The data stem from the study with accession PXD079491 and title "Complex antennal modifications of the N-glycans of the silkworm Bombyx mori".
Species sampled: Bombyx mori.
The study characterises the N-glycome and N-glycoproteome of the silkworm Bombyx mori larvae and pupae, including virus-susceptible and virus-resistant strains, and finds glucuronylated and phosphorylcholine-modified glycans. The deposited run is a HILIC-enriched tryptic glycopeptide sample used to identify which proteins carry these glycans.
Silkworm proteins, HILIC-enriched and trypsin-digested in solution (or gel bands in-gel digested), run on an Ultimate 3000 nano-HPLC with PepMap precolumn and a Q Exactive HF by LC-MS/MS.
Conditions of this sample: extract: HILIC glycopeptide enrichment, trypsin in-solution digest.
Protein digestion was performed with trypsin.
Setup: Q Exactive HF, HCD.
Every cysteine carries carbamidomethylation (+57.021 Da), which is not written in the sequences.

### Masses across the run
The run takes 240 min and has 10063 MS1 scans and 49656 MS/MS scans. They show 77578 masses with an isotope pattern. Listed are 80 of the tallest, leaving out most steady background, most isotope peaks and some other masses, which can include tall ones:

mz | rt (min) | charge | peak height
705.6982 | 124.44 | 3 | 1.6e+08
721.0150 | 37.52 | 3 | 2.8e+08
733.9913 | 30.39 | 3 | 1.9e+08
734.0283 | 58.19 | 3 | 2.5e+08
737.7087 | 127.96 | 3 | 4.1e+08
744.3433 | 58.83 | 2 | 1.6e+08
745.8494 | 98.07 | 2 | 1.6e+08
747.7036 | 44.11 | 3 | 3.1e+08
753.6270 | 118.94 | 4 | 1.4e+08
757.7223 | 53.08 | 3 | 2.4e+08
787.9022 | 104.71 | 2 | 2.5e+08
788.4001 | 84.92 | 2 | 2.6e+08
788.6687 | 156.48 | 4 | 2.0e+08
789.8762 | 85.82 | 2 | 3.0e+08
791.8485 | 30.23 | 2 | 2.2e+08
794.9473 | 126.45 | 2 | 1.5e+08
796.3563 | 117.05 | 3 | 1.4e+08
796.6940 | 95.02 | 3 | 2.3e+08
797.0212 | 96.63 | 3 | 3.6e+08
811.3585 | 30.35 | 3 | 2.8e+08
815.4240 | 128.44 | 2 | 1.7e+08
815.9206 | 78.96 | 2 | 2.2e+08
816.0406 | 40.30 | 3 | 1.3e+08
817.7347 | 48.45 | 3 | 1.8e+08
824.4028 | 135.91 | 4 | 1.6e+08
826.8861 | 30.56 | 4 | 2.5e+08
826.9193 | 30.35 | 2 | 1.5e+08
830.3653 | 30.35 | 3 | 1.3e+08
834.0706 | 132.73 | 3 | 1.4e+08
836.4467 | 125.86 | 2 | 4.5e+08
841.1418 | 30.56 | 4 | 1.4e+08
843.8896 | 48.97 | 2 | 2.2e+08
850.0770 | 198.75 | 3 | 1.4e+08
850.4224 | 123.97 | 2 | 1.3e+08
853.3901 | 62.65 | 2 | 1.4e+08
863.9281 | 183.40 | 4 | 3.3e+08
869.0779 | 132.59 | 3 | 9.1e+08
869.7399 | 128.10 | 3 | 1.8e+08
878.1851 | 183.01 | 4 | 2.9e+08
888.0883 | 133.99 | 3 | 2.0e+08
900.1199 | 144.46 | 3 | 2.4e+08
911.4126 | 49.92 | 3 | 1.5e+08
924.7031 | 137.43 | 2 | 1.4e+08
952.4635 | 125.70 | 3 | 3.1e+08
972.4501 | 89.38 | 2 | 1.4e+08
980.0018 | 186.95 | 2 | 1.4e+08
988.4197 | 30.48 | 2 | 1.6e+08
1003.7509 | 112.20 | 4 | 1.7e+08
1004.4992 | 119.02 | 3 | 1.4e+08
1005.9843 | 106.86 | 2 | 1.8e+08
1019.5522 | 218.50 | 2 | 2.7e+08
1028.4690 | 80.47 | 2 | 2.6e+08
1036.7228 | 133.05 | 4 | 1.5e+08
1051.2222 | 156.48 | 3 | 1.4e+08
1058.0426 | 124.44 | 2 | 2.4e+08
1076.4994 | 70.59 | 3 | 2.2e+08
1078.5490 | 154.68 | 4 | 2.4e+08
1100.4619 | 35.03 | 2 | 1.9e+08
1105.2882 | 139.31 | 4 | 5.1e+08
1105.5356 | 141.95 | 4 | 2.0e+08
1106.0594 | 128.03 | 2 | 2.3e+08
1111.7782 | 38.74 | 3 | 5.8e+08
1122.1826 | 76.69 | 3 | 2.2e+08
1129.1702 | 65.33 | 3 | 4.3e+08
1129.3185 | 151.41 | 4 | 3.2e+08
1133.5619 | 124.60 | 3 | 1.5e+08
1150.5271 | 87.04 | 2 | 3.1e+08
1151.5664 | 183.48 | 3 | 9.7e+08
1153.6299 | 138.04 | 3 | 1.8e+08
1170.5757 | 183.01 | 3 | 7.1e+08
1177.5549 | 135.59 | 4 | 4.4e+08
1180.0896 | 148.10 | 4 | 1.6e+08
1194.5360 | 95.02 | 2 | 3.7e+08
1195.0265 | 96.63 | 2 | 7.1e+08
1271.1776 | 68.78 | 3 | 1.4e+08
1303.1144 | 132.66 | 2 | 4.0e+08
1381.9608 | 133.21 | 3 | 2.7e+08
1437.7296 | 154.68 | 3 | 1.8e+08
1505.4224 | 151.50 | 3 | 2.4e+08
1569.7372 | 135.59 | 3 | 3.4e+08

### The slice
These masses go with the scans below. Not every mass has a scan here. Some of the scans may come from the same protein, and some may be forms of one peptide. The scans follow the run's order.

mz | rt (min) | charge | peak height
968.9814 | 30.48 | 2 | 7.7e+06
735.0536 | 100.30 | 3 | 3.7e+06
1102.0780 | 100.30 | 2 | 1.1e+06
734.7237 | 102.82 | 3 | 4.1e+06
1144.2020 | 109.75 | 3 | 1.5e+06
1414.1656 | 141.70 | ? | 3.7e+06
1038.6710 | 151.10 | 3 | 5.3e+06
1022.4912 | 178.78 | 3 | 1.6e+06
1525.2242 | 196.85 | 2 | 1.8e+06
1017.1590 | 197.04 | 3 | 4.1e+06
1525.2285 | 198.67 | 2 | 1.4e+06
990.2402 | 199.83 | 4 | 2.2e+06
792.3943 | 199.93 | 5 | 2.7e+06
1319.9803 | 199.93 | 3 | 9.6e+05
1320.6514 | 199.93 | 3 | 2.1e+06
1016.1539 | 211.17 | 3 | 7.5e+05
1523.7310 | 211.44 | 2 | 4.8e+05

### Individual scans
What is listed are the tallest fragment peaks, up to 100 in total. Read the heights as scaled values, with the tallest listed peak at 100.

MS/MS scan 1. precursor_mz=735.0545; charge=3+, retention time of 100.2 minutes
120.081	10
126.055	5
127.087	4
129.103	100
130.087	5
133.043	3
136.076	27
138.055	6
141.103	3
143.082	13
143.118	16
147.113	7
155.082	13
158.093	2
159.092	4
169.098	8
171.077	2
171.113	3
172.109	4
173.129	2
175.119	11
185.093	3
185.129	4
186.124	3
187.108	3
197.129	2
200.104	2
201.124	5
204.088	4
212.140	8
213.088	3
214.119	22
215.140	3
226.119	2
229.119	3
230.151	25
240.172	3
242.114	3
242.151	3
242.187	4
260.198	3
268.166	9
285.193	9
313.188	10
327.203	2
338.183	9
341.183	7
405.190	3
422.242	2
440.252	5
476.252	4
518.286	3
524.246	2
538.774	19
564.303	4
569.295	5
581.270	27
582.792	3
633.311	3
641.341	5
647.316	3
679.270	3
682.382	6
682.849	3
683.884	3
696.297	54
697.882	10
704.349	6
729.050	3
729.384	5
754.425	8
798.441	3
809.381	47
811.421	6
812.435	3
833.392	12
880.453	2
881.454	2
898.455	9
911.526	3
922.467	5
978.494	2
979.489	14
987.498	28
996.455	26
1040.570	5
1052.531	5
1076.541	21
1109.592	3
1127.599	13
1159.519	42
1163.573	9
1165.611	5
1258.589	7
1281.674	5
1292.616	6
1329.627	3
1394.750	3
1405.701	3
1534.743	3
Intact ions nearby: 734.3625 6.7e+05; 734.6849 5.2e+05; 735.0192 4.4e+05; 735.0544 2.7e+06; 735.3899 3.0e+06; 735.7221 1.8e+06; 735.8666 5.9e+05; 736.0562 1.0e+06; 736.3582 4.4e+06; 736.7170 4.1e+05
Candidate peptides: {"TKPDKVEIESPGILN[Deamidated]GGEYR": "very strong, 99%"}
Assignments: 696.30 [y6] | 809.38 [y7] | 987.50 [y18^2] | 581.27 [y5] | 136.08 [immonium Y] | 230.15 [b2] | 1076.54 [y10] | 538.77 [y10^2] | 143.12 [internal GI-28] | 979.49 [y9] | 1127.60 [b10] | 155.08 [internal PG] | 175.12 [y1] | 697.88 [b13^2] | 338.18 [y2] | 1163.57 [y11] | 268.17 [internal PGI] | 212.14 [b2-18] | 754.43 [b14^2] | 341.18 [internal KPD] | 1292.62 [y12] | 682.38 [internal PDKVEI] | 1040.57 [b9] | 201.12 [internal VE-28] | 729.38 [precursor-18^3 13C] | 1281.67 [b12] | 569.30 [internal PDKVE] | 440.25 [internal PDKV] | 641.34 [b12^2] | 922.47 [y8] | 564.30 [b10^2] | 127.09 [internal PG-28] | 679.27 [y6-17] | 242.11 [internal SPG] | 729.05 [precursor-18^3] | 185.09 [internal SP] | 213.09 [internal PD] | 171.11 [internal GI] | 1534.74 [y14] | 911.53 [b8] | 229.12 [internal VE] | 1394.75 [b13] | 798.44 [b7] | 1109.59 [b10-18] | 405.19 [y7^2] | 1405.70 [y13] | 881.45 [y16^2] | 978.49 [y18-18^2] | 327.20 [b3] | 158.09 [y1-17] | 524.25 [y4]

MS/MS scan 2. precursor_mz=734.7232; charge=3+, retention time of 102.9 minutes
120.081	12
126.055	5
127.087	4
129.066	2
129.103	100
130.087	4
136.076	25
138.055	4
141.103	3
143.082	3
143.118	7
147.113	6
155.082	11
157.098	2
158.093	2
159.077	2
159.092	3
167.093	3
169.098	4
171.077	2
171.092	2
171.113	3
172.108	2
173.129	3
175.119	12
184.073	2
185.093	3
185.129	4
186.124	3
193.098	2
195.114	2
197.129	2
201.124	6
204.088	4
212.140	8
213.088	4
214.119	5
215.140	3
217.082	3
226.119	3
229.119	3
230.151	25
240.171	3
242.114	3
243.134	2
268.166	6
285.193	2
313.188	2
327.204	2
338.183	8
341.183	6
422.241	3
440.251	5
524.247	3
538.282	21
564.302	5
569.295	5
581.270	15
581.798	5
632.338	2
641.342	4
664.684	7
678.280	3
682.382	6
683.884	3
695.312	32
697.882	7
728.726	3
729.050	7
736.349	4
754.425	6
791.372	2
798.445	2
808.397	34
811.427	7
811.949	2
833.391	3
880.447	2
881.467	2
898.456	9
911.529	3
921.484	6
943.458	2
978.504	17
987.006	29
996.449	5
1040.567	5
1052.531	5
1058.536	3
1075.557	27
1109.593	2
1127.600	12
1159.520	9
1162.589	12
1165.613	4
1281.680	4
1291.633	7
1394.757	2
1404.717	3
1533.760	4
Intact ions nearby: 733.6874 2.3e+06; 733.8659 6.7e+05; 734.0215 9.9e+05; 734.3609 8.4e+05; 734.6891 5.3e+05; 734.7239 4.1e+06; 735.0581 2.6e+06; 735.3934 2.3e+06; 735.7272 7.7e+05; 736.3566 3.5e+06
Relative to scan 1, this peptide measures about 0.99 Da lighter. The peaks in common include that scan's b12^2, b13, b13^2, b14^2, y1, y2, y4 and y5. Moved by the same mass: that scan's y6 to 695.31, y7 to 808.40, y8 to 921.48, y9 to 978.50, y10 to 1075.56.
Candidate peptides: {"TKPDKVEIESPGILNGGEYR": "very strong, 99%"}
Assignments: 808.40 [y7] | 695.31 [y6] | 987.01 [y18^2] | 1075.56 [y10] | 136.08 [immonium Y] | 230.15 [b2] | 538.28 [y10^2] | 978.50 [y9] | 581.27 [y5] | 1162.59 [y11] | 175.12 [y1] | 1127.60 [b10] | 155.08 [internal PG] | 338.18 [y2] | 212.14 [b2-18] | 143.12 [internal GI-28] | 697.88 [b13^2] | 1291.63 [y12] | 729.05 [precursor-17^3] | 341.18 [internal KPD] | 682.38 [internal PDKVEI] | 921.48 [y8] | 754.43 [b14^2] | 268.17 [internal PGI] | 201.12 [internal VE-28] | 1040.57 [b9] | 581.80 [y11^2] | 564.30 [b10^2] | 440.25 [internal PDKV] | 569.30 [internal PDKVE] | 641.34 [b12^2] | 1533.76 [y14] | 1281.68 [b12] | 213.09 [internal PD] | 127.09 [internal PG-28] | 185.09 [internal SP] | 1404.72 [y13] | 215.14 [internal EI-28] | 678.28 [y6-17] | 524.25 [y4] | 242.11 [internal SPG] | 229.12 [internal VE] | 171.11 [internal GI] | 217.08 [internal ES] | 1058.54 [y10-17] | 911.53 [b8] | 791.37 [y7-17] | 1109.59 [b10-18] | 798.45 [b7] | 1394.76 [b13] | 158.09 [y1-17] | 157.10 [internal SP-28] | 327.20 [b3] | 243.13 [internal EI] | 632.34 [b12-18^2]

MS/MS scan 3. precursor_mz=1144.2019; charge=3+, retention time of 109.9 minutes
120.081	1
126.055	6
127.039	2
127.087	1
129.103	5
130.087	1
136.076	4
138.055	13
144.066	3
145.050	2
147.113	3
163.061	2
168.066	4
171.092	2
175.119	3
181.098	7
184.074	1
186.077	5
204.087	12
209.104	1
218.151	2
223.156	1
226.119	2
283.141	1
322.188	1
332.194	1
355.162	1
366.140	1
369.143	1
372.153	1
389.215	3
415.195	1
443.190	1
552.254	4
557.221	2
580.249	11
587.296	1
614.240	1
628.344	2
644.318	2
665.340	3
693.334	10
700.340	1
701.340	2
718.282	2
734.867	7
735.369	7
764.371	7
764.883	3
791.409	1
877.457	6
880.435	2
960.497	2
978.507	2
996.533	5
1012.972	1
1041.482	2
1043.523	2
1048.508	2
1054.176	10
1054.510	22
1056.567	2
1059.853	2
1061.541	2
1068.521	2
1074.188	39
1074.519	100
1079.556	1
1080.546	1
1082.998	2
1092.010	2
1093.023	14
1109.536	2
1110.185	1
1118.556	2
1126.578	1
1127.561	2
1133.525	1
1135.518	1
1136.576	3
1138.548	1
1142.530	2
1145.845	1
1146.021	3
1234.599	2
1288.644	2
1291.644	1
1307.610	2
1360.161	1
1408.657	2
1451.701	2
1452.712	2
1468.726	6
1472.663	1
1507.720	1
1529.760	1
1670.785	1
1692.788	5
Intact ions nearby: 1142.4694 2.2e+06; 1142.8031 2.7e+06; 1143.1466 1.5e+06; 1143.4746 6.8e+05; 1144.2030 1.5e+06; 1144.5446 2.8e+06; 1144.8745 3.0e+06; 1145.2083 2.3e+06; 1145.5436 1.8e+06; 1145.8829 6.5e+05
Candidate peptides: {"AANDAHIALTTGPQESDPMYEVMIGGWGNAKSV": "strong, 90%"}
Assignments: 580.25 [b6] | 693.33 [b7] | 764.37 [b8] | 877.46 [b9] | 1692.79 [b17] | 136.08 [immonium Y] | 552.25 [a6] | 665.34 [y13-18^2] | 1136.58 [b12] | 978.51 [b10] | 1118.56 [b12-18] | 1061.54 [b11-18] | 960.50 [b10-18] | 1079.56 [b11] | 443.19 [b5] | 372.15 [b4] | 415.20 [a5]

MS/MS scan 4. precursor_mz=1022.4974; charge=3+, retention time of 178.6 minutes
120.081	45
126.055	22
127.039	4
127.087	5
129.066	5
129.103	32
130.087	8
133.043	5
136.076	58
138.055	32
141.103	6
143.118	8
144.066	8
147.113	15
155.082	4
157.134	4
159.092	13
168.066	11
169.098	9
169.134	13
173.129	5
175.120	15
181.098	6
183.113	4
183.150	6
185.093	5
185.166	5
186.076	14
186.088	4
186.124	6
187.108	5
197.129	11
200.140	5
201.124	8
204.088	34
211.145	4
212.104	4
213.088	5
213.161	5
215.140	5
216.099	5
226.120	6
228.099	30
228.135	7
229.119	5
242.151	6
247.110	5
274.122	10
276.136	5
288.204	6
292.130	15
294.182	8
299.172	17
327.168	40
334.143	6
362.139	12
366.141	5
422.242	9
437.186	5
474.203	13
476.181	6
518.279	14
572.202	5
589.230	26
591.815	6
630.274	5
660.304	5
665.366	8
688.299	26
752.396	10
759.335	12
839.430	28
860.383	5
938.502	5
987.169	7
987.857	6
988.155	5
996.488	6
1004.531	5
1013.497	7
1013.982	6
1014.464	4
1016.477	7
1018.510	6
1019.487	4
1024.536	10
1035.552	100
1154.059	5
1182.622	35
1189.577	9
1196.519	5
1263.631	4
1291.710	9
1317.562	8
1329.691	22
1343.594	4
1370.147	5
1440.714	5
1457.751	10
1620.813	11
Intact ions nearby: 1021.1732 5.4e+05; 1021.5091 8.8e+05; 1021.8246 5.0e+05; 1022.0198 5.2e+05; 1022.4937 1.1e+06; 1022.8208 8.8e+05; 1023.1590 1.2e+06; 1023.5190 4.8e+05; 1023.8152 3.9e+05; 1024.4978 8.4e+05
Candidate peptides: {"[Acetyl]-ANVM[Oxidation]DVATDDNLQYQFFPVSSGSVQFK": "very strong, 99%"}
Assignments: 1035.55 [y10] | 136.08 [immonium Y] | 120.08 [immonium F] | 327.17 [b3] | 1182.62 [y11] | 129.10 [y1-18] | 228.10 [b2] | 839.43 [y8] | 589.23 [b5] | 688.30 [b6] | 1329.69 [y12] | 299.17 [a3] | 147.11 [y1] | 292.13 [internal QY] | 518.28 [y10^2] | 169.13 [internal PV-28] | 474.20 [b4] | 362.14 [internal VM[Oxidation]D] | 759.34 [b7] | 1620.81 [y14] | 197.13 [internal PV] | 1457.75 [y13] | 752.40 [y7] | 1189.58 [y21^2] | 169.10 [internal VS-18] | 422.24 [y3] | 294.18 [y2] | 665.37 [y6] | 1317.56 [b12] | 130.09 [y1-17] | 228.14 [internal NL] | 1016.48 [precursor-18^3] | 476.18 [internal NVM[Oxidation]D] | 591.82 [y11^2] | 242.15 [internal LQ] | 938.50 [y9] | 572.20 [b5-17] | 200.14 [internal NL-28] | 1370.15 [y24^2] | 660.30 [a6] | 860.38 [b8] | 276.14 [internal QF] | 1440.71 [y13-17] | 187.11 [internal VS] | 1154.06 [y20^2] | 247.11 [internal VM[Oxidation]]

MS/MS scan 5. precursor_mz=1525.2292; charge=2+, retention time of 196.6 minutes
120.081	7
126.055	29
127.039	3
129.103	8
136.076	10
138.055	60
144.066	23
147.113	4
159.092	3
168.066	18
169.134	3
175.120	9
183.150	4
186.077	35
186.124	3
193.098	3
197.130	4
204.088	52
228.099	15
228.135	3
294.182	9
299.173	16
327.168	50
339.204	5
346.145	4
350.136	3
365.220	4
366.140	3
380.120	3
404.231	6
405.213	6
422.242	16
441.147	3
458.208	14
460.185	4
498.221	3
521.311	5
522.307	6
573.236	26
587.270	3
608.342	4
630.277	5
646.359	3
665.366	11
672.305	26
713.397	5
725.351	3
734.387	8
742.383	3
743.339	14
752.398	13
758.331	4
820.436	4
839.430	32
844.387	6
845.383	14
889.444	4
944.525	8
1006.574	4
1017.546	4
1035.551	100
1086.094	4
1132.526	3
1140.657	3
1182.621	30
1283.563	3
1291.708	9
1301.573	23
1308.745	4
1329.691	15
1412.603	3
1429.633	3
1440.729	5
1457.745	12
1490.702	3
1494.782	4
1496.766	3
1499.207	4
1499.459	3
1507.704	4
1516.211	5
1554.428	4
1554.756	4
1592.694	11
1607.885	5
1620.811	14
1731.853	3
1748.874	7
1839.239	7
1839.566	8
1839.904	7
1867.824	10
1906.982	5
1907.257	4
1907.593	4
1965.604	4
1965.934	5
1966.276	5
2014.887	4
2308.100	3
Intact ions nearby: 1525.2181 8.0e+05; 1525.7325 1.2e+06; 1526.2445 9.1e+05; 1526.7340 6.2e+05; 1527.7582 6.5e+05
Against scan 4, the neutral mass is about 16.03 Da lighter. Shared peaks include that scan's y6, y7, y8, y10, y11, y12, y13 and y14.
Candidate peptides: {"[Acetyl]-ANVMDVATDDNLQYQFFPVSSGSVQFK": "very strong, 99%"}
Assignments: 1035.55 [y10] | 327.17 [b3] | 839.43 [y8] | 1182.62 [y11] | 672.31 [b6] | 573.24 [b5] | 1301.57 [b12] | 299.17 [a3] | 422.24 [y3] | 228.10 [b2] | 1329.69 [y12] | 458.21 [b4] | 1620.81 [y14] | 743.34 [b7] | 752.40 [y7] | 1457.75 [y13] | 1592.69 [b14] | 665.37 [y6] | 136.08 [immonium Y] | 1867.82 [b16] | 294.18 [y2] | 129.10 [y1-18] | 734.39 [y7-18] | 1748.87 [y15] | 120.08 [immonium F] | 405.21 [y3-17] | 844.39 [b8] | 404.23 [y3-18] | 521.31 [y4] | 1516.21 [precursor-18^2] | 1440.73 [y13-17] | 608.34 [y5] | 147.11 [y1] | 460.19 [internal NVMD] | 2014.89 [b17] | 1017.55 [y10-18] | 197.13 [internal PV] | 346.15 [internal VMD] | 1731.85 [y15-17] | 1429.63 [b13] | 228.14 [internal NL] | 169.13 [internal PV-28] | 1283.56 [b12-18] | 1412.60 [b13-17]

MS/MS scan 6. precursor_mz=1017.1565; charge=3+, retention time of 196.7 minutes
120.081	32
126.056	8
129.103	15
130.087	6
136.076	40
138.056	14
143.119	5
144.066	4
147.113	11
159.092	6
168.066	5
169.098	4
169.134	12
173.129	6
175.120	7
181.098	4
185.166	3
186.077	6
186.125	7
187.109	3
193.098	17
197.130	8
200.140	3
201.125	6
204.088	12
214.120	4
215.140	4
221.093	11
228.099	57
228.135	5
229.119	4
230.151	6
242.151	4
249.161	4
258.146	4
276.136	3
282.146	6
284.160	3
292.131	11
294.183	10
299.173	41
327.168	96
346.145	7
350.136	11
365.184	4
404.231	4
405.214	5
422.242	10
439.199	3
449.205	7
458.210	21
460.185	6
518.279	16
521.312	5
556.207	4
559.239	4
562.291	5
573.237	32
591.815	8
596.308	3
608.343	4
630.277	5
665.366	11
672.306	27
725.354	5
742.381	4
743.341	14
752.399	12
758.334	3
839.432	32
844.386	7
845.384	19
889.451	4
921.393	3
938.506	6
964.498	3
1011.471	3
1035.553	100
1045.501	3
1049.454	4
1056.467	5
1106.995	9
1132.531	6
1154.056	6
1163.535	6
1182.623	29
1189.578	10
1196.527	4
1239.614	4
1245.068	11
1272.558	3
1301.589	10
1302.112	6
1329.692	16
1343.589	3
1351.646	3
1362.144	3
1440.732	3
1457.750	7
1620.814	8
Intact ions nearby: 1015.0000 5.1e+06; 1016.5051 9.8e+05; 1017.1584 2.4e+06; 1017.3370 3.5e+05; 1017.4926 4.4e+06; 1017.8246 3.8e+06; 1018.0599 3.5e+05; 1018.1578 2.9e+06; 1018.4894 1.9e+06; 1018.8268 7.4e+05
Same neutral mass as scan 5, in a different charge state and at about the same time. Shared peaks include that scan's y6, y7, y8, y10, y11, y12, y13 and y14.
Candidate peptides: {"[Acetyl]-ANVMDVATDDNLQYQFFPVSSGSVQFK": "very strong, 99%"}
Assignments: 1035.55 [y10] | 327.17 [b3] | 228.10 [b2] | 299.17 [a3] | 136.08 [immonium Y] | 120.08 [immonium F] | 573.24 [b5] | 839.43 [y8] | 1182.62 [y11] | 672.31 [b6] | 458.21 [b4] | 518.28 [y10^2] | 1329.69 [y12] | 129.10 [y1-18] | 743.34 [b7] | 752.40 [y7] | 169.13 [internal PV-28] | 292.13 [internal QY] | 147.11 [y1] | 665.37 [y6] | 1189.58 [y21^2] | 422.24 [y3] | 294.18 [y2] | 591.82 [y11^2] | 1620.81 [y14] | 197.13 [internal PV] | 186.13 [internal NV-28] | 1457.75 [y13] | 844.39 [b8] | 346.15 [internal VMD] | 460.19 [internal NVMD] | 1154.06 [y20^2] | 130.09 [y1-17] | 938.51 [y9] | 405.21 [y3-17] | 521.31 [y4] | 228.14 [internal NL] | 404.23 [y3-18] | 169.10 [internal VS-18] | 608.34 [y5] | 242.15 [internal LQ] | 214.12 [internal NV] | 556.21 [b5-17] | 1362.14 [y24^2] | 1440.73 [y13-17] | 276.14 [internal QF] | 284.16 [internal PVS] | 187.11 [internal VS] | 439.20 [internal YQF] | 1011.47 [precursor-17^3] | 200.14 [internal NL-28]

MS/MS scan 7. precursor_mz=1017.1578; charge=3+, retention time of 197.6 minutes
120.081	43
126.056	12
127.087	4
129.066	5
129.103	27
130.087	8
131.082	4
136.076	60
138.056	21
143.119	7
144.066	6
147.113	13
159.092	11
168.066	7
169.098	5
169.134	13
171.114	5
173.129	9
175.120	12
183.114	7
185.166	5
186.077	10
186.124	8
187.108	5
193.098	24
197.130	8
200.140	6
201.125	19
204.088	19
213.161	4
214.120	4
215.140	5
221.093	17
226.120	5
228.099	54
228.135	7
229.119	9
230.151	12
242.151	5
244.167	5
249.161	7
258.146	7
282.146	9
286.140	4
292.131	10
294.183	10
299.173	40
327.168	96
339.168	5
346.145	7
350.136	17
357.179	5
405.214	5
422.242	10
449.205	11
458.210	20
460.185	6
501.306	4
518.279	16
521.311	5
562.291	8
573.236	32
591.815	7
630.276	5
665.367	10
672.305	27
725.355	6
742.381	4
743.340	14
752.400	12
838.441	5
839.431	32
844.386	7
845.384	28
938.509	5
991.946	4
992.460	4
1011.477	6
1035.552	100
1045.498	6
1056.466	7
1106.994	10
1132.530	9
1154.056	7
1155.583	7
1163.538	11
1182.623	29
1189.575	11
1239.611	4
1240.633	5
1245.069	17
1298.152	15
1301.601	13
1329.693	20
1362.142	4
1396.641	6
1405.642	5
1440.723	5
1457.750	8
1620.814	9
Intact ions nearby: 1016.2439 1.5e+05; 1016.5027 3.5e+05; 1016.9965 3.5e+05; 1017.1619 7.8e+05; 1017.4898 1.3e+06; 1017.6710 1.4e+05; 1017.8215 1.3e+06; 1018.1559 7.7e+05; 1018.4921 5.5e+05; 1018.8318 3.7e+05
The same precursor as scan 6. Recurring here: scan 6's y11, y11^2, y12, y13, y14, y20^2, y21^2 and y24^2.
Candidate peptides: {"[Acetyl]-ANVMDVATDDNLQYQFFPVSSGSVQFK": "very strong, 99%"}
Assignments: 1035.55 [y10] | 327.17 [b3] | 136.08 [immonium Y] | 228.10 [b2] | 120.08 [immonium F] | 299.17 [a3] | 573.24 [b5] | 839.43 [y8] | 1182.62 [y11] | 672.31 [b6] | 129.10 [y1-18] | 458.21 [b4] | 1329.69 [y12] | 518.28 [y10^2] | 743.34 [b7] | 169.13 [internal PV-28] | 147.11 [y1] | 752.40 [y7] | 1189.58 [y21^2] | 665.37 [y6] | 292.13 [internal QY] | 422.24 [y3] | 294.18 [y2] | 1620.81 [y14] | 197.13 [internal PV] | 130.09 [y1-17] | 186.12 [internal NV-28] | 1457.75 [y13] | 143.12 [internal VA-28] | 591.82 [y11^2] | 228.14 [internal NL] | 844.39 [b8] | 346.15 [internal VMD] | 1154.06 [y20^2] | 1011.48 [precursor-17^3] | 460.19 [internal NVMD] | 200.14 [internal NL-28] | 242.15 [internal LQ] | 169.10 [internal VS-18] | 171.11 [internal VA] | 187.11 [internal VS] | 1440.72 [y13-17] | 521.31 [y4] | 405.21 [y3-17] | 1362.14 [y24^2] | 286.14 [internal DVA] | 214.12 [internal NV]

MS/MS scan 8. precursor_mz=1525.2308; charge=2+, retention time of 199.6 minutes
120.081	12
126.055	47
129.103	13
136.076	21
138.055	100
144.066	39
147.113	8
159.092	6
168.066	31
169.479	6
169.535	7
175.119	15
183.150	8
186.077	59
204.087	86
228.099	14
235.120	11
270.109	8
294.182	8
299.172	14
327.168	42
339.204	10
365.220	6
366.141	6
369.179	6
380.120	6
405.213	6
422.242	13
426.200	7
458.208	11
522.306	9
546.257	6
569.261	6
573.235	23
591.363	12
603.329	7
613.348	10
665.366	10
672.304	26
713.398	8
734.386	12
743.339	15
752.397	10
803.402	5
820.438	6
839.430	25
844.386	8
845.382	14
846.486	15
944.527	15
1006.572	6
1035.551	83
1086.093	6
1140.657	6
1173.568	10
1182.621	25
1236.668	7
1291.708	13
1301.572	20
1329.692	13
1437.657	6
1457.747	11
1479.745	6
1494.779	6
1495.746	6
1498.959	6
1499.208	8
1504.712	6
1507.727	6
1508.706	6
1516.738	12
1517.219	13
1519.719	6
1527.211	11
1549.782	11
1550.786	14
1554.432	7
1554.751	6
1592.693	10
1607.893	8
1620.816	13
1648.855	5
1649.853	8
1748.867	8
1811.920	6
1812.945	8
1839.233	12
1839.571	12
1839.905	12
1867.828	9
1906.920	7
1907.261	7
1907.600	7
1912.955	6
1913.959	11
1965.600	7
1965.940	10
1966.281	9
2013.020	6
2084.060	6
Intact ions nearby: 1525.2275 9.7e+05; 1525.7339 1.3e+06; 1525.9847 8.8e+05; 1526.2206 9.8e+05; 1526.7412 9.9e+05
The same neutral mass as scan 6, in a different charge state, but 3 min later. The peaks in common include scan 6's y6, y7, y8, y10, y11, y12, y13 and y14.
Candidate peptides: {"[Acetyl]-ANVMDVATDDNLQYQFFPVSSGSVQFK": "very strong, 99%"}
Assignments: 1035.55 [y10] | 327.17 [b3] | 672.30 [b6] | 839.43 [y8] | 1182.62 [y11] | 573.24 [b5] | 136.08 [immonium Y] | 1301.57 [b12] | 743.34 [b7] | 299.17 [a3] | 228.10 [b2] | 422.24 [y3] | 1620.82 [y14] | 1329.69 [y12] | 129.10 [y1-18] | 734.39 [y7-18] | 120.08 [immonium F] | 458.21 [b4] | 1457.75 [y13] | 665.37 [y6] | 1592.69 [b14] | 752.40 [y7] | 1867.83 [b16] | 147.11 [y1] | 844.39 [b8] | 294.18 [y2] | 1748.87 [y15] | 405.21 [y3-17]

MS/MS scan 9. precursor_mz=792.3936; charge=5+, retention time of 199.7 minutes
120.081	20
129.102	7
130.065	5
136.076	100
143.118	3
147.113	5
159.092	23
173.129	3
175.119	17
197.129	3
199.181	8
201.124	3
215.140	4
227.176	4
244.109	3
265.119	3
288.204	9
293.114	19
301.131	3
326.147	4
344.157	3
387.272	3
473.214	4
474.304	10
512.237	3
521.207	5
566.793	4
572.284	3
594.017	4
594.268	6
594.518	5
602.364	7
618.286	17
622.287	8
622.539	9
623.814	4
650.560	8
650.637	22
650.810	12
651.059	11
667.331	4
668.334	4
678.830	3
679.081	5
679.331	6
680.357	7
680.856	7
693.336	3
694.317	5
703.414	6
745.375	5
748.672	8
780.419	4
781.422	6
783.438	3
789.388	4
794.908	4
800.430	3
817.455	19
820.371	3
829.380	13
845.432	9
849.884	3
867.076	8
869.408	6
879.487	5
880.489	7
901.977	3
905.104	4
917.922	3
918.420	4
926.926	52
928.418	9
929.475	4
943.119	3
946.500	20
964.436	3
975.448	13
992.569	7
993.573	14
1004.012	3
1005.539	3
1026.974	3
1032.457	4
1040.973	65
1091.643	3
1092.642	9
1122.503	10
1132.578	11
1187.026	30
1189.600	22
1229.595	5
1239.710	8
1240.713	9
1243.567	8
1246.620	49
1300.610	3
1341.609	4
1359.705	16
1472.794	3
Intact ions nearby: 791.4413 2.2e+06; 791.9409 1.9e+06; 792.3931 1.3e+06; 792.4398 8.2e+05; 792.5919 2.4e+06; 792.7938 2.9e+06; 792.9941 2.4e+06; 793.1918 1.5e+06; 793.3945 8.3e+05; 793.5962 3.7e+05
Candidate peptides: {"GPHNCHVSLTTHPAEVDPMYEIIIGGWENTQSVIR": "very strong, 99%"}
Assignments: 136.08 [immonium Y] | 1040.97 [b19^2] | 926.93 [b17^2] | 1246.62 [y11] | 1187.03 [b21^2] | 159.09 [immonium W] | 650.64 [b18^3] | 1189.60 [y10] | 946.50 [y8] | 817.46 [y7] | 293.11 [internal YE] | 618.29 [b17^3] | 175.12 [y1] | 1359.71 [y12] | 975.45 [b18^2] | 829.38 [b22^3] | 1132.58 [y9] | 474.30 [y4] | 1122.50 [b20^2] | 288.20 [y2] | 867.08 [b23^3] | 1243.57 [b22^2] | 199.18 [internal II-28] | 748.67 [b20^3] | 680.86 [y12^2 13C] | 602.36 [y5] | 680.36 [y12^2] | 703.41 [y6] | 869.41 [b16^2] | 594.27 [b11-17^2] | 1229.60 [y11-17] | 694.32 [b19^3] | 521.21 [internal PMYE] | 227.18 [internal II] | 1032.46 [b19-17^2] | 918.42 [b17-17^2] | 929.48 [y8-17] | 1341.61 [b12] | 215.14 [internal LT] | 566.79 [y9^2] | 623.81 [y11^2] | 800.43 [y7-17] | 512.24 [internal PAEVD] | 1472.79 [y13] | 201.12 [internal SL] | 387.27 [y3] | 173.13 [internal SL-28] | 917.92 [b17-18^2] | 265.12 [internal YE-28] | 244.11 [internal GW] | 301.13 [internal GGW] | 197.13 [internal LT-18]
Likely also present: GTGGAFVLVLYDEIK [z=2] - 147.11 [y1] | 344.16 [b5] | 667.33 [y5] | 780.42 [y6] | 879.49 [y7] | 992.57 [y8] | 1091.64 [y9]

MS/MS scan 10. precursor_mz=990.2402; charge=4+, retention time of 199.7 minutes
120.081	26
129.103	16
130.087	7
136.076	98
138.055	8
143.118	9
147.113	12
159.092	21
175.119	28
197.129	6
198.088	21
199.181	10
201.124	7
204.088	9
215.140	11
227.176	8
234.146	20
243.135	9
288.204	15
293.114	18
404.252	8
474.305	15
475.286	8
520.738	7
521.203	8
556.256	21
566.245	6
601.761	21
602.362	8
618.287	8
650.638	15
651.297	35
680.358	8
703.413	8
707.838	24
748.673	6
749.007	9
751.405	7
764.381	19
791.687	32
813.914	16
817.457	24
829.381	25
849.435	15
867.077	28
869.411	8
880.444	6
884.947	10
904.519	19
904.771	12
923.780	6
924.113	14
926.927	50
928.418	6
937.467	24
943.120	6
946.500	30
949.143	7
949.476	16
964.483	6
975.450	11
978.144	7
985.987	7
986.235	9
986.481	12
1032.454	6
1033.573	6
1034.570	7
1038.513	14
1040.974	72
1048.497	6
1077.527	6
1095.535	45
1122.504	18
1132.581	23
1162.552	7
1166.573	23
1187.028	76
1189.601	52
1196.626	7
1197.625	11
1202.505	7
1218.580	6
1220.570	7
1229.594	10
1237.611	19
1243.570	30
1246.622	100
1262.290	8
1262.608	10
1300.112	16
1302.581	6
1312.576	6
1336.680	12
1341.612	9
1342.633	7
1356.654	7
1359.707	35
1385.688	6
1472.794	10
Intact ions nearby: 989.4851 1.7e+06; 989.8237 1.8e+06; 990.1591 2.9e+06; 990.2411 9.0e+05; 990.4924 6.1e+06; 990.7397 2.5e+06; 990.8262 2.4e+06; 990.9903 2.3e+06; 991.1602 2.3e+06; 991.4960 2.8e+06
The same neutral mass as scan 9, at another charge and at about the same time. The peaks in common include scan 9's y7, y8, y9, y10, y11, y12, y12^2 and y13.
Candidate peptides: {"GPHNCHVSLTTHPAEVDPMYEIIIGGWENTQSVIR": "very strong, 99%"}
Assignments: 1246.62 [y11] | 136.08 [immonium Y] | 1187.03 [b21^2] | 1040.97 [b19^2] | 1189.60 [y10] | 926.93 [b17^2] | 1359.71 [y12] | 791.69 [b21^3] | 1243.57 [b22^2] | 946.50 [y8] | 175.12 [y1] | 867.08 [b23^3] | 829.38 [b22^3] | 817.46 [y7] | 1132.58 [y9] | 159.09 [immonium W] | 1122.50 [b20^2] | 293.11 [internal YE] | 1300.11 [b23^2] | 288.20 [y2] | 650.64 [b18^3] | 474.31 [y4] | 924.11 [b25^3 13C] | 904.77 [b24^3] | 215.14 [internal LT] | 975.45 [b18^2] | 199.18 [internal II-28] | 1229.59 [y11-17] | 1472.79 [y13] | 749.01 [b20^3 13C] | 243.14 [internal EI] | 1341.61 [b12] | 227.18 [internal II] | 618.29 [b17^3] | 680.36 [y12^2] | 602.36 [y5] | 869.41 [b16^2] | 703.41 [y6] | 1356.65 [b24^2] | 201.12 [internal SL] | 197.13 [internal LT-18] | 1032.45 [b19-17^2] | 748.67 [b20^3] | 923.78 [b25^3]

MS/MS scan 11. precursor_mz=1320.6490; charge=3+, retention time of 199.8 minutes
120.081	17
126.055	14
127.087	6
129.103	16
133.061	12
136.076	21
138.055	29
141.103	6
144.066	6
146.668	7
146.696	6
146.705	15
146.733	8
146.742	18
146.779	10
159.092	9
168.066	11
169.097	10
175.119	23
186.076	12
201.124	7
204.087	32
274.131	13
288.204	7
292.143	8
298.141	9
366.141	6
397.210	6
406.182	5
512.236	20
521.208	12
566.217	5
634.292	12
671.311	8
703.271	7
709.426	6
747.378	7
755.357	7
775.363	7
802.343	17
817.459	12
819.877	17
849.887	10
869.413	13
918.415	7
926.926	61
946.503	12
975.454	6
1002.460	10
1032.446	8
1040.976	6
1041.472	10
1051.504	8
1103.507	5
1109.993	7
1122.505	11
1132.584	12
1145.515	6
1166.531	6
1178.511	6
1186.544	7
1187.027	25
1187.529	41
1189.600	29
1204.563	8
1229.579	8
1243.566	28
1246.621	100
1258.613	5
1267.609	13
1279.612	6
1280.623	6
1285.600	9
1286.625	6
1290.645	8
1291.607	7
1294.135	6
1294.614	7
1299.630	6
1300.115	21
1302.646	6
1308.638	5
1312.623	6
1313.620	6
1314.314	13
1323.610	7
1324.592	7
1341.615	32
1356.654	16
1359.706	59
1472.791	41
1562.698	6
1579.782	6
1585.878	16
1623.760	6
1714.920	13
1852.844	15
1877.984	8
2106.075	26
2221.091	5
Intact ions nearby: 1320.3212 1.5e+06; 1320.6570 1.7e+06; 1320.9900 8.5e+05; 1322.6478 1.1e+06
Candidate peptides: {"GPHNCHVSLTTHPAEVDPMYEIIIGGWENTQSVIR picked at isotope +2": "very strong, 99%"}
Assignments: 1246.62 [y11] | 926.93 [b17^2] | 1359.71 [y12] | 1472.79 [y13] | 1187.53 [b11-17] | 1341.62 [b12] | 1189.60 [y10] | 1243.57 [b22^2] | 2106.08 [y18] | 1187.03 [b21^2] | 175.12 [y1] | 136.08 [immonium Y] | 1300.12 [b23^2] | 512.24 [internal PAEVD] | 819.88 [b15^2] | 802.34 [b7] | 1585.88 [y14] | 1356.65 [b24^2] | 1852.84 [b17] | 1714.92 [y15] | 274.13 [b3-18] | 869.41 [b16^2] | 1132.58 [y9] | 946.50 [y8] | 521.21 [internal PMYE] | 817.46 [y7] | 634.29 [internal PMYEI] | 1122.51 [b20^2] | 1041.47 [b19^2 13C] | 169.10 [internal PA] | 1002.46 [b9] | 298.14 [internal PAE] | 159.09 [immonium W] | 1204.56 [b11] | 292.14 [b3] | 1877.98 [y16] | 671.31 [b12^2] | 1324.59 [b12-17] | 703.27 [b6] | 747.38 [internal PMYEII] | 1323.61 [b12-18] | 918.42 [b17-17^2] | 288.20 [y2] | 755.36 [b14^2] | 1186.54 [b11-18] | 1291.61 [b23-17^2] | 201.12 [internal SL] | 1040.98 [b19^2] | 127.09 [a2] | 141.10 [internal PA-28] | 397.21 [internal PAEV] | 1313.62 [a12] | 1178.51 [b21-17^2] | 975.45 [b18^2] | 1103.51 [b10] | 406.18 [b4] | 566.22 [b5] | 2221.09 [y19]

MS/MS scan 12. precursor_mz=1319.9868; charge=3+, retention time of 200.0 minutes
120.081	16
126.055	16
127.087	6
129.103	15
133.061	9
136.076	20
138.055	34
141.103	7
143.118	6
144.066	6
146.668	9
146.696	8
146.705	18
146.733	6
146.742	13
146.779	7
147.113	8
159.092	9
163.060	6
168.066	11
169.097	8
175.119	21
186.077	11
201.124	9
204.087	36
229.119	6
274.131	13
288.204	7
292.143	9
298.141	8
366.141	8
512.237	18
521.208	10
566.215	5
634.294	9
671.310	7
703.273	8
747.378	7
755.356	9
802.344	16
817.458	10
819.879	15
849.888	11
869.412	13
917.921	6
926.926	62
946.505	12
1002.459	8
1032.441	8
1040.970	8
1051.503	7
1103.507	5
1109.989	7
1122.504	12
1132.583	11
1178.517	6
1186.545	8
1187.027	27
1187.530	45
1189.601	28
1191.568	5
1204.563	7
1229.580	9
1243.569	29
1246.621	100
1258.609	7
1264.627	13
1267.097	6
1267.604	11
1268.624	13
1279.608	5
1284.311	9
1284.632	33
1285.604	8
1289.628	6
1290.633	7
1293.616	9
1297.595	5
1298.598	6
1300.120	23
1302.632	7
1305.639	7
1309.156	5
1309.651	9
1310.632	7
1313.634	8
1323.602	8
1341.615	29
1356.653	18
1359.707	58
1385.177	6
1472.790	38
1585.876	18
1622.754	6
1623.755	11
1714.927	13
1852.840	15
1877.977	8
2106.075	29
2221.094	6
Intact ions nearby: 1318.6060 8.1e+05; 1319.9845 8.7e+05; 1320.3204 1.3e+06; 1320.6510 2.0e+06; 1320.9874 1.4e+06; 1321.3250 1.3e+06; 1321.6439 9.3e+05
The same neutral mass as scan 10, at another charge and at about the same time. Recurring here: scan 10's y2, y7, y8, y9, y10, y11, y12 and y13.
Candidate peptides: {"GPHNCHVSLTTHPAEVDPMYEIIIGGWENTQSVIR": "very strong, 99%"}
Assignments: 1246.62 [y11] | 926.93 [b17^2] | 1359.71 [y12] | 1187.53 [b11-17] | 1472.79 [y13] | 1243.57 [b22^2] | 1341.62 [b12] | 2106.08 [y18] | 1189.60 [y10] | 1187.03 [b21^2] | 1300.12 [b23^2] | 175.12 [y1] | 136.08 [immonium Y] | 1585.88 [y14] | 512.24 [internal PAEVD] | 1356.65 [b24^2] | 802.34 [b7] | 819.88 [b15^2] | 1852.84 [b17] | 869.41 [b16^2] | 1714.93 [y15] | 274.13 [b3-18] | 1268.62 [y33^3] | 946.51 [y8] | 1122.50 [b20^2] | 1132.58 [y9] | 817.46 [y7] | 521.21 [internal PMYE] | 201.12 [internal SL] | 634.29 [internal PMYEI] | 1309.65 [y23^2 13C] | 159.09 [immonium W] | 755.36 [b14^2] | 292.14 [b3] | 1040.97 [b19^2] | 298.14 [internal PAE] | 1323.60 [b12-18] | 169.10 [internal PA] | 1186.55 [b11-18] | 703.27 [b6] | 1877.98 [y16] | 1002.46 [b9] | 1204.56 [b11] | 141.10 [internal PA-28] | 671.31 [b12^2] | 747.38 [internal PMYEII] | 288.20 [y2] | 127.09 [a2] | 229.12 [internal EV] | 2221.09 [y19] | 917.92 [b17-18^2] | 1178.52 [b21-17^2] | 1103.51 [b10] | 566.22 [b5] | 1309.16 [y23^2]

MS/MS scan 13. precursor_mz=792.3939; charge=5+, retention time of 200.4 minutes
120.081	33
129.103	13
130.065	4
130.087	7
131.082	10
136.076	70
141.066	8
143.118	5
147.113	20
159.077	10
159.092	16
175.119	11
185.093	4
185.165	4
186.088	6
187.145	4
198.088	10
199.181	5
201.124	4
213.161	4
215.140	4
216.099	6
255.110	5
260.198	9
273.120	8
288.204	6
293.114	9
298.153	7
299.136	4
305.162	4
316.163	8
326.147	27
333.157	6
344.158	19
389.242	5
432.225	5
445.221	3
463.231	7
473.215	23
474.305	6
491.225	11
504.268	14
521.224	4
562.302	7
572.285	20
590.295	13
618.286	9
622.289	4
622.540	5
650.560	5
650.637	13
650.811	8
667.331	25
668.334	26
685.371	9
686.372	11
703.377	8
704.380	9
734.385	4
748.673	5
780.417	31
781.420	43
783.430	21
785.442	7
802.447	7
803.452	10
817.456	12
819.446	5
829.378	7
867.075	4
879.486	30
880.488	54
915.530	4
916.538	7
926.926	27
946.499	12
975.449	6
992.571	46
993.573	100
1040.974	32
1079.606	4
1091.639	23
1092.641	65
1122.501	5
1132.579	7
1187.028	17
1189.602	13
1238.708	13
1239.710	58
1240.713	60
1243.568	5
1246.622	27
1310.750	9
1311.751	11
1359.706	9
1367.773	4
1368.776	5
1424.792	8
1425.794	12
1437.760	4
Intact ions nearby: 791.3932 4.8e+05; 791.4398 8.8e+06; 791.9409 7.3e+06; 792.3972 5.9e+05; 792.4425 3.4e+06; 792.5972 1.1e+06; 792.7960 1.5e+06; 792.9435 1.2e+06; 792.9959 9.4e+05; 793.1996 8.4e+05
Same neutral mass as scan 10, at another charge. Shared peaks include scan 10's y2, y4, y7, y8, y9, y10, y11 and y12.
Candidate peptides: {"GPHNCHVSLTTHPAEVDPMYEIIIGGWENTQSVIR": "strong, 90%"}
Assignments: 136.08 [immonium Y] | 1040.97 [b19^2] | 1246.62 [y11] | 926.93 [b17^2] | 1187.03 [b21^2] | 159.09 [immonium W] | 1189.60 [y10] | 650.64 [b18^3] | 946.50 [y8] | 817.46 [y7] | 175.12 [y1] | 618.29 [b17^3] | 1359.71 [y12] | 829.38 [b22^3] | 1132.58 [y9] | 288.20 [y2] | 975.45 [b18^2] | 474.31 [y4] | 748.67 [b20^3] | 1122.50 [b20^2] | 1243.57 [b22^2] | 867.08 [b23^3]
Likely also present: GTGGAFVLVLYDEIK [z=2] - 147.11 [y1] | 159.08 [b2] | 216.10 [b3] | 260.20 [y2] | 273.12 [b4] | 344.16 [b5] | 389.24 [y3] | 491.23 [b6] | 504.27 [y4] | 590.30 [b7] | 667.33 [y5] | 703.38 [b8] | 780.42 [y6] | 802.45 [b9] | 879.49 [y7] | 915.53 [b10] | 992.57 [y8] | 1091.64 [y9] | 1238.71 [y10]

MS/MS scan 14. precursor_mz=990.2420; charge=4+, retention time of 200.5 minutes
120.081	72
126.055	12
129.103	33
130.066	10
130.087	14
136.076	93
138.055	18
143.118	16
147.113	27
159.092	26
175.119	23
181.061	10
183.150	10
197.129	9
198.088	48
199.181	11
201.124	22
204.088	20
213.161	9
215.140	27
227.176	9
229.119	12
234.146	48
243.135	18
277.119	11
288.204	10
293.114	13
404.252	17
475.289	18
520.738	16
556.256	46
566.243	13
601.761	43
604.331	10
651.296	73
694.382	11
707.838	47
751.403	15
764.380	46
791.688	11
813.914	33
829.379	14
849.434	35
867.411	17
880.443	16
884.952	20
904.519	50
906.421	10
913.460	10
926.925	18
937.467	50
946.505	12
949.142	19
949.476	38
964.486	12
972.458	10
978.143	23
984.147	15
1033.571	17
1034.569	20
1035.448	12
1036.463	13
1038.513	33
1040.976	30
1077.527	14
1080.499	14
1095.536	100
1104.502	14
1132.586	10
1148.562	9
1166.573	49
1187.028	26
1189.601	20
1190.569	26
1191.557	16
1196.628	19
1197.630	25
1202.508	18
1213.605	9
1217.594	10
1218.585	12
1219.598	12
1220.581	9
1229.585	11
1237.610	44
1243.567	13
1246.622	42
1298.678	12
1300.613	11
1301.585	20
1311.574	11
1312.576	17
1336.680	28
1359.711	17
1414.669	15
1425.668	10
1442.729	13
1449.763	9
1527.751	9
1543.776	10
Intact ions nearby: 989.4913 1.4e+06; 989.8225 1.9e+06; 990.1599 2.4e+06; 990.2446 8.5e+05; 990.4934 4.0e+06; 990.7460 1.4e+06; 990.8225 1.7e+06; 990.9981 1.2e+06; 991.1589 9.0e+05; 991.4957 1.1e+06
Same neutral mass as scan 12, in a different charge state and at about the same time. Shared peaks include that scan's b22^2, y1, y2, y8, y9, y10, y11 and y12.
Candidate peptides: {"GPHNCHVSLTTHPAEVDPMYEIIIGGWENTQSVIR": "strong, 90%"}
Assignments: 136.08 [immonium Y] | 1246.62 [y11] | 1040.98 [b19^2] | 159.09 [immonium W] | 1187.03 [b21^2] | 175.12 [y1] | 1189.60 [y10] | 926.93 [b17^2] | 1359.71 [y12] | 829.38 [b22^3] | 1243.57 [b22^2] | 946.51 [y8] | 1229.59 [y11-17] | 791.69 [b21^3] | 1132.59 [y9] | 288.20 [y2]
Likely also present: IEGGDSSFLEFEITGSTYEPIGDVYLK [z=3] - 147.11 [y1] | 243.14 [b2] | 694.38 [y6] | 904.52 [y8] | 906.42 [b9] | 1196.63 [y10] | 1311.57 [b12]

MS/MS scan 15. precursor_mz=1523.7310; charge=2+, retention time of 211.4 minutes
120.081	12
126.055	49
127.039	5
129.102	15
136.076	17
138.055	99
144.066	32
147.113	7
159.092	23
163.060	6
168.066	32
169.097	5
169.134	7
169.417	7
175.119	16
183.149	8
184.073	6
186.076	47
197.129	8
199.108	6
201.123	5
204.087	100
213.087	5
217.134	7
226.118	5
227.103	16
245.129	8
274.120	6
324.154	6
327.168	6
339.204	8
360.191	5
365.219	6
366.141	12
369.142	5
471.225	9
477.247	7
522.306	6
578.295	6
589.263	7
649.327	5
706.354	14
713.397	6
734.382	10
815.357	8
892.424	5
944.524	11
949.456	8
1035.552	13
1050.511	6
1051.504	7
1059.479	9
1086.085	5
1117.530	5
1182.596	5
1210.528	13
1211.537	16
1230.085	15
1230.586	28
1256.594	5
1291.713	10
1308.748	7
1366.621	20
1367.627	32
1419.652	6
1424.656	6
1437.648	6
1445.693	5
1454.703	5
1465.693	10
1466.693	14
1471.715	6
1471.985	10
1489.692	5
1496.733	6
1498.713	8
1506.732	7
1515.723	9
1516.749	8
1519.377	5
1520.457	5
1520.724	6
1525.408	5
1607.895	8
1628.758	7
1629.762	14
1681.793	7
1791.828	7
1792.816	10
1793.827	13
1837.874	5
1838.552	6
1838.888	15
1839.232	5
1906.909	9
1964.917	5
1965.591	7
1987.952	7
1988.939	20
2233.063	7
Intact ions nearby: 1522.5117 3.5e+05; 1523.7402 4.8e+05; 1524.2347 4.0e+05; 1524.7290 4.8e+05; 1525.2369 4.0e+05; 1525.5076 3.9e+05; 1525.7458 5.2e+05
Candidate peptides: {"ISWSDPEPFPVYYVGVCTGWGATGSWK": "very strong, 99%"}
Assignments: 1367.63 [y13 13C] | 159.09 [immonium W] | 1366.62 [y13] | 136.08 [immonium Y] | 1211.54 [y11 13C] | 129.10 [y1-18] | 1466.69 [y14 13C] | 706.35 [y7] | 1210.53 [y11] | 1793.83 [y16 13C2] | 120.08 [immonium F] | 1465.69 [y14] | 1792.82 [y16 13C] | 1059.48 [b9] | 815.36 [b7] | 949.46 [y9] | 589.26 [b5] | 1791.83 [y16] | 147.11 [y1] | 1628.76 [y15] | 1987.95 [y18] | 477.25 [y4] | 1050.51 [y10] | 578.30 [y5] | 201.12 [b2] | 892.42 [y8] | 649.33 [y6]

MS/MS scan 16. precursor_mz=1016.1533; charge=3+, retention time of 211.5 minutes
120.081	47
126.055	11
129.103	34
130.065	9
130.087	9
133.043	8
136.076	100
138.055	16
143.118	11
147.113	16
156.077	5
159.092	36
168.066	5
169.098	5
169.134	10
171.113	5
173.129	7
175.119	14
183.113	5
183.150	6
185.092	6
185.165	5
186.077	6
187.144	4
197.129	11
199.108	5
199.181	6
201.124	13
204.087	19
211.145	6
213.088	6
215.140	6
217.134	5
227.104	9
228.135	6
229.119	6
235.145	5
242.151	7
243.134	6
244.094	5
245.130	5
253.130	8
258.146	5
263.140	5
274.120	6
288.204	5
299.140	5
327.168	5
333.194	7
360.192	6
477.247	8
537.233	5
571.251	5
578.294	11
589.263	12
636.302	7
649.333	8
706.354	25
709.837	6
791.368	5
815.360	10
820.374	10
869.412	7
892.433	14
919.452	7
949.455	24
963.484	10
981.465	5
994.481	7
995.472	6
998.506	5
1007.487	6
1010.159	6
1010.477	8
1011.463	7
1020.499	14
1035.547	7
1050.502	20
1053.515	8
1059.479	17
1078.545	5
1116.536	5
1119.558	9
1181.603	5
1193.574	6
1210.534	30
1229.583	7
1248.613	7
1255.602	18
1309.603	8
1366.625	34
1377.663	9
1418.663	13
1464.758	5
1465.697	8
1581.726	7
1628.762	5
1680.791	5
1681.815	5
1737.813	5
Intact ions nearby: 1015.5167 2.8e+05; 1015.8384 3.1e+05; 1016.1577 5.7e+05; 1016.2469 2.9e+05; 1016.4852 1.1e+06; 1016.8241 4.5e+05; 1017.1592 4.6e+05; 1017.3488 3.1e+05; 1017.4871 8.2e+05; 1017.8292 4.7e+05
The same neutral mass as scan 15, in a different charge state and at about the same time. Recurring here: scan 15's y7, y8, y9, y10, y11, y13, y14 and y15.
Candidate peptides: {"ISWSDPEPFPVYYVGVCTGWGATGSWK": "very strong, 99%"}
Assignments: 136.08 [immonium Y] | 120.08 [immonium F] | 159.09 [immonium W] | 129.10 [y1-18] | 1366.63 [y13] | 1210.53 [y11] | 706.35 [y7] | 949.46 [y9] | 1050.50 [y10] | 1255.60 [b11] | 1059.48 [b9] | 147.11 [y1] | 892.43 [y8] | 201.12 [b2] | 1418.66 [b12] | 589.26 [b5] | 578.29 [y5] | 197.13 [internal PV] | 815.36 [b7] | 169.13 [internal PV-28] | 130.09 [y1-17] | 227.10 [internal PE] | 477.25 [y4] | 133.04 [immonium C(cam)] | 649.33 [y6] | 1465.70 [y14] | 1309.60 [y12] | 1010.48 [precursor-17^3] | 994.48 [y18^2] | 173.13 [a2] | 1229.58 [y22^2] | 333.19 [y2] | 1581.73 [b13] | 360.19 [internal PVY] | 213.09 [internal DP] | 274.12 [internal SW] | 185.09 [internal DP-28] | 217.13 [internal PF-28] | 1116.54 [y20^2] | 245.13 [internal PF] | 183.11 [b2-18] | 263.14 [internal VY] | 235.15 [internal VY-28] | 1737.81 [b15] | 571.25 [b5-18] | 1628.76 [y15] | 199.11 [internal PE-28] | 1680.79 [b14]

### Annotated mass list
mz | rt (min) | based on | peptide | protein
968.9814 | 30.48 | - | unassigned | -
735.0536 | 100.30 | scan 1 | TKPDKVEIESPGILN[Deamidated]GGEYR | Farnesoic acid O-methyl transferase domain-containing protein (A0A8R2ALF6)
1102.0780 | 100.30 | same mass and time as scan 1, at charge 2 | TKPDKVEIESPGILN[Deamidated]GGEYR | Farnesoic acid O-methyl transferase domain-containing protein (A0A8R2ALF6)
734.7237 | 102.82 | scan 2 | TKPDKVEIESPGILNGGEYR | Farnesoic acid O-methyl transferase domain-containing protein (A0A8R2ALF6)
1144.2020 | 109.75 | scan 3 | AANDAHIALTTGPQESDPMYEVMIGGWGNAKSV | Farnesoic acid O-methyl transferase domain-containing protein (A0A8R2ALF6)
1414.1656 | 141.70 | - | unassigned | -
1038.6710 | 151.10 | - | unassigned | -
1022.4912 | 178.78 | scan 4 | [Acetyl]-ANVM[Oxidation]DVATDDNLQYQFFPVSSGSVQFK | Farnesoic acid O-methyl transferase domain-containing protein (A0A8R2ALF6)
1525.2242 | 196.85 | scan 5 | [Acetyl]-ANVMDVATDDNLQYQFFPVSSGSVQFK | Farnesoic acid O-methyl transferase domain-containing protein (A0A8R2ALF6)
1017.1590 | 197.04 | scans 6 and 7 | [Acetyl]-ANVMDVATDDNLQYQFFPVSSGSVQFK | Farnesoic acid O-methyl transferase domain-containing protein (A0A8R2ALF6)
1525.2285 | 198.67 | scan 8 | [Acetyl]-ANVMDVATDDNLQYQFFPVSSGSVQFK | Farnesoic acid O-methyl transferase domain-containing protein (A0A8R2ALF6)
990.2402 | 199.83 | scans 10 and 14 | GPHNCHVSLTTHPAEVDPMYEIIIGGWENTQSVIR | Farnesoic acid O-methyl transferase domain-containing protein (A0A8R2ALF6)
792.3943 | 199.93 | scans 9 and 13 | GPHNCHVSLTTHPAEVDPMYEIIIGGWENTQSVIR | Farnesoic acid O-methyl transferase domain-containing protein (A0A8R2ALF6)
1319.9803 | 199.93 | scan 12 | GPHNCHVSLTTHPAEVDPMYEIIIGGWENTQSVIR | Farnesoic acid O-methyl transferase domain-containing protein (A0A8R2ALF6)
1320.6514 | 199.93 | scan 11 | GPHNCHVSLTTHPAEVDPMYEIIIGGWENTQSVIR picked at isotope +2 | Farnesoic acid O-methyl transferase domain-containing protein (A0A8R2ALF6)
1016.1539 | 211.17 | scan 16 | ISWSDPEPFPVYYVGVCTGWGATGSWK | Farnesoic acid O-methyl transferase domain-containing protein (A0A8R2ALF6)
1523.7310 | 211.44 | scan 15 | ISWSDPEPFPVYYVGVCTGWGATGSWK | Farnesoic acid O-methyl transferase domain-containing protein (A0A8R2ALF6)

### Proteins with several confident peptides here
- Scans 1, 2, 3, 4, 5, 6, 7, 8, 9, 10, 11, 12, 13, 14, 15 and 16: 5 peptides of Farnesoic acid O-methyl transferase domain-containing protein (A0A8R2ALF6). These scans cover residues 2-28, 31-63, 69-88, 111-137 and 168-202 of its 458 residues.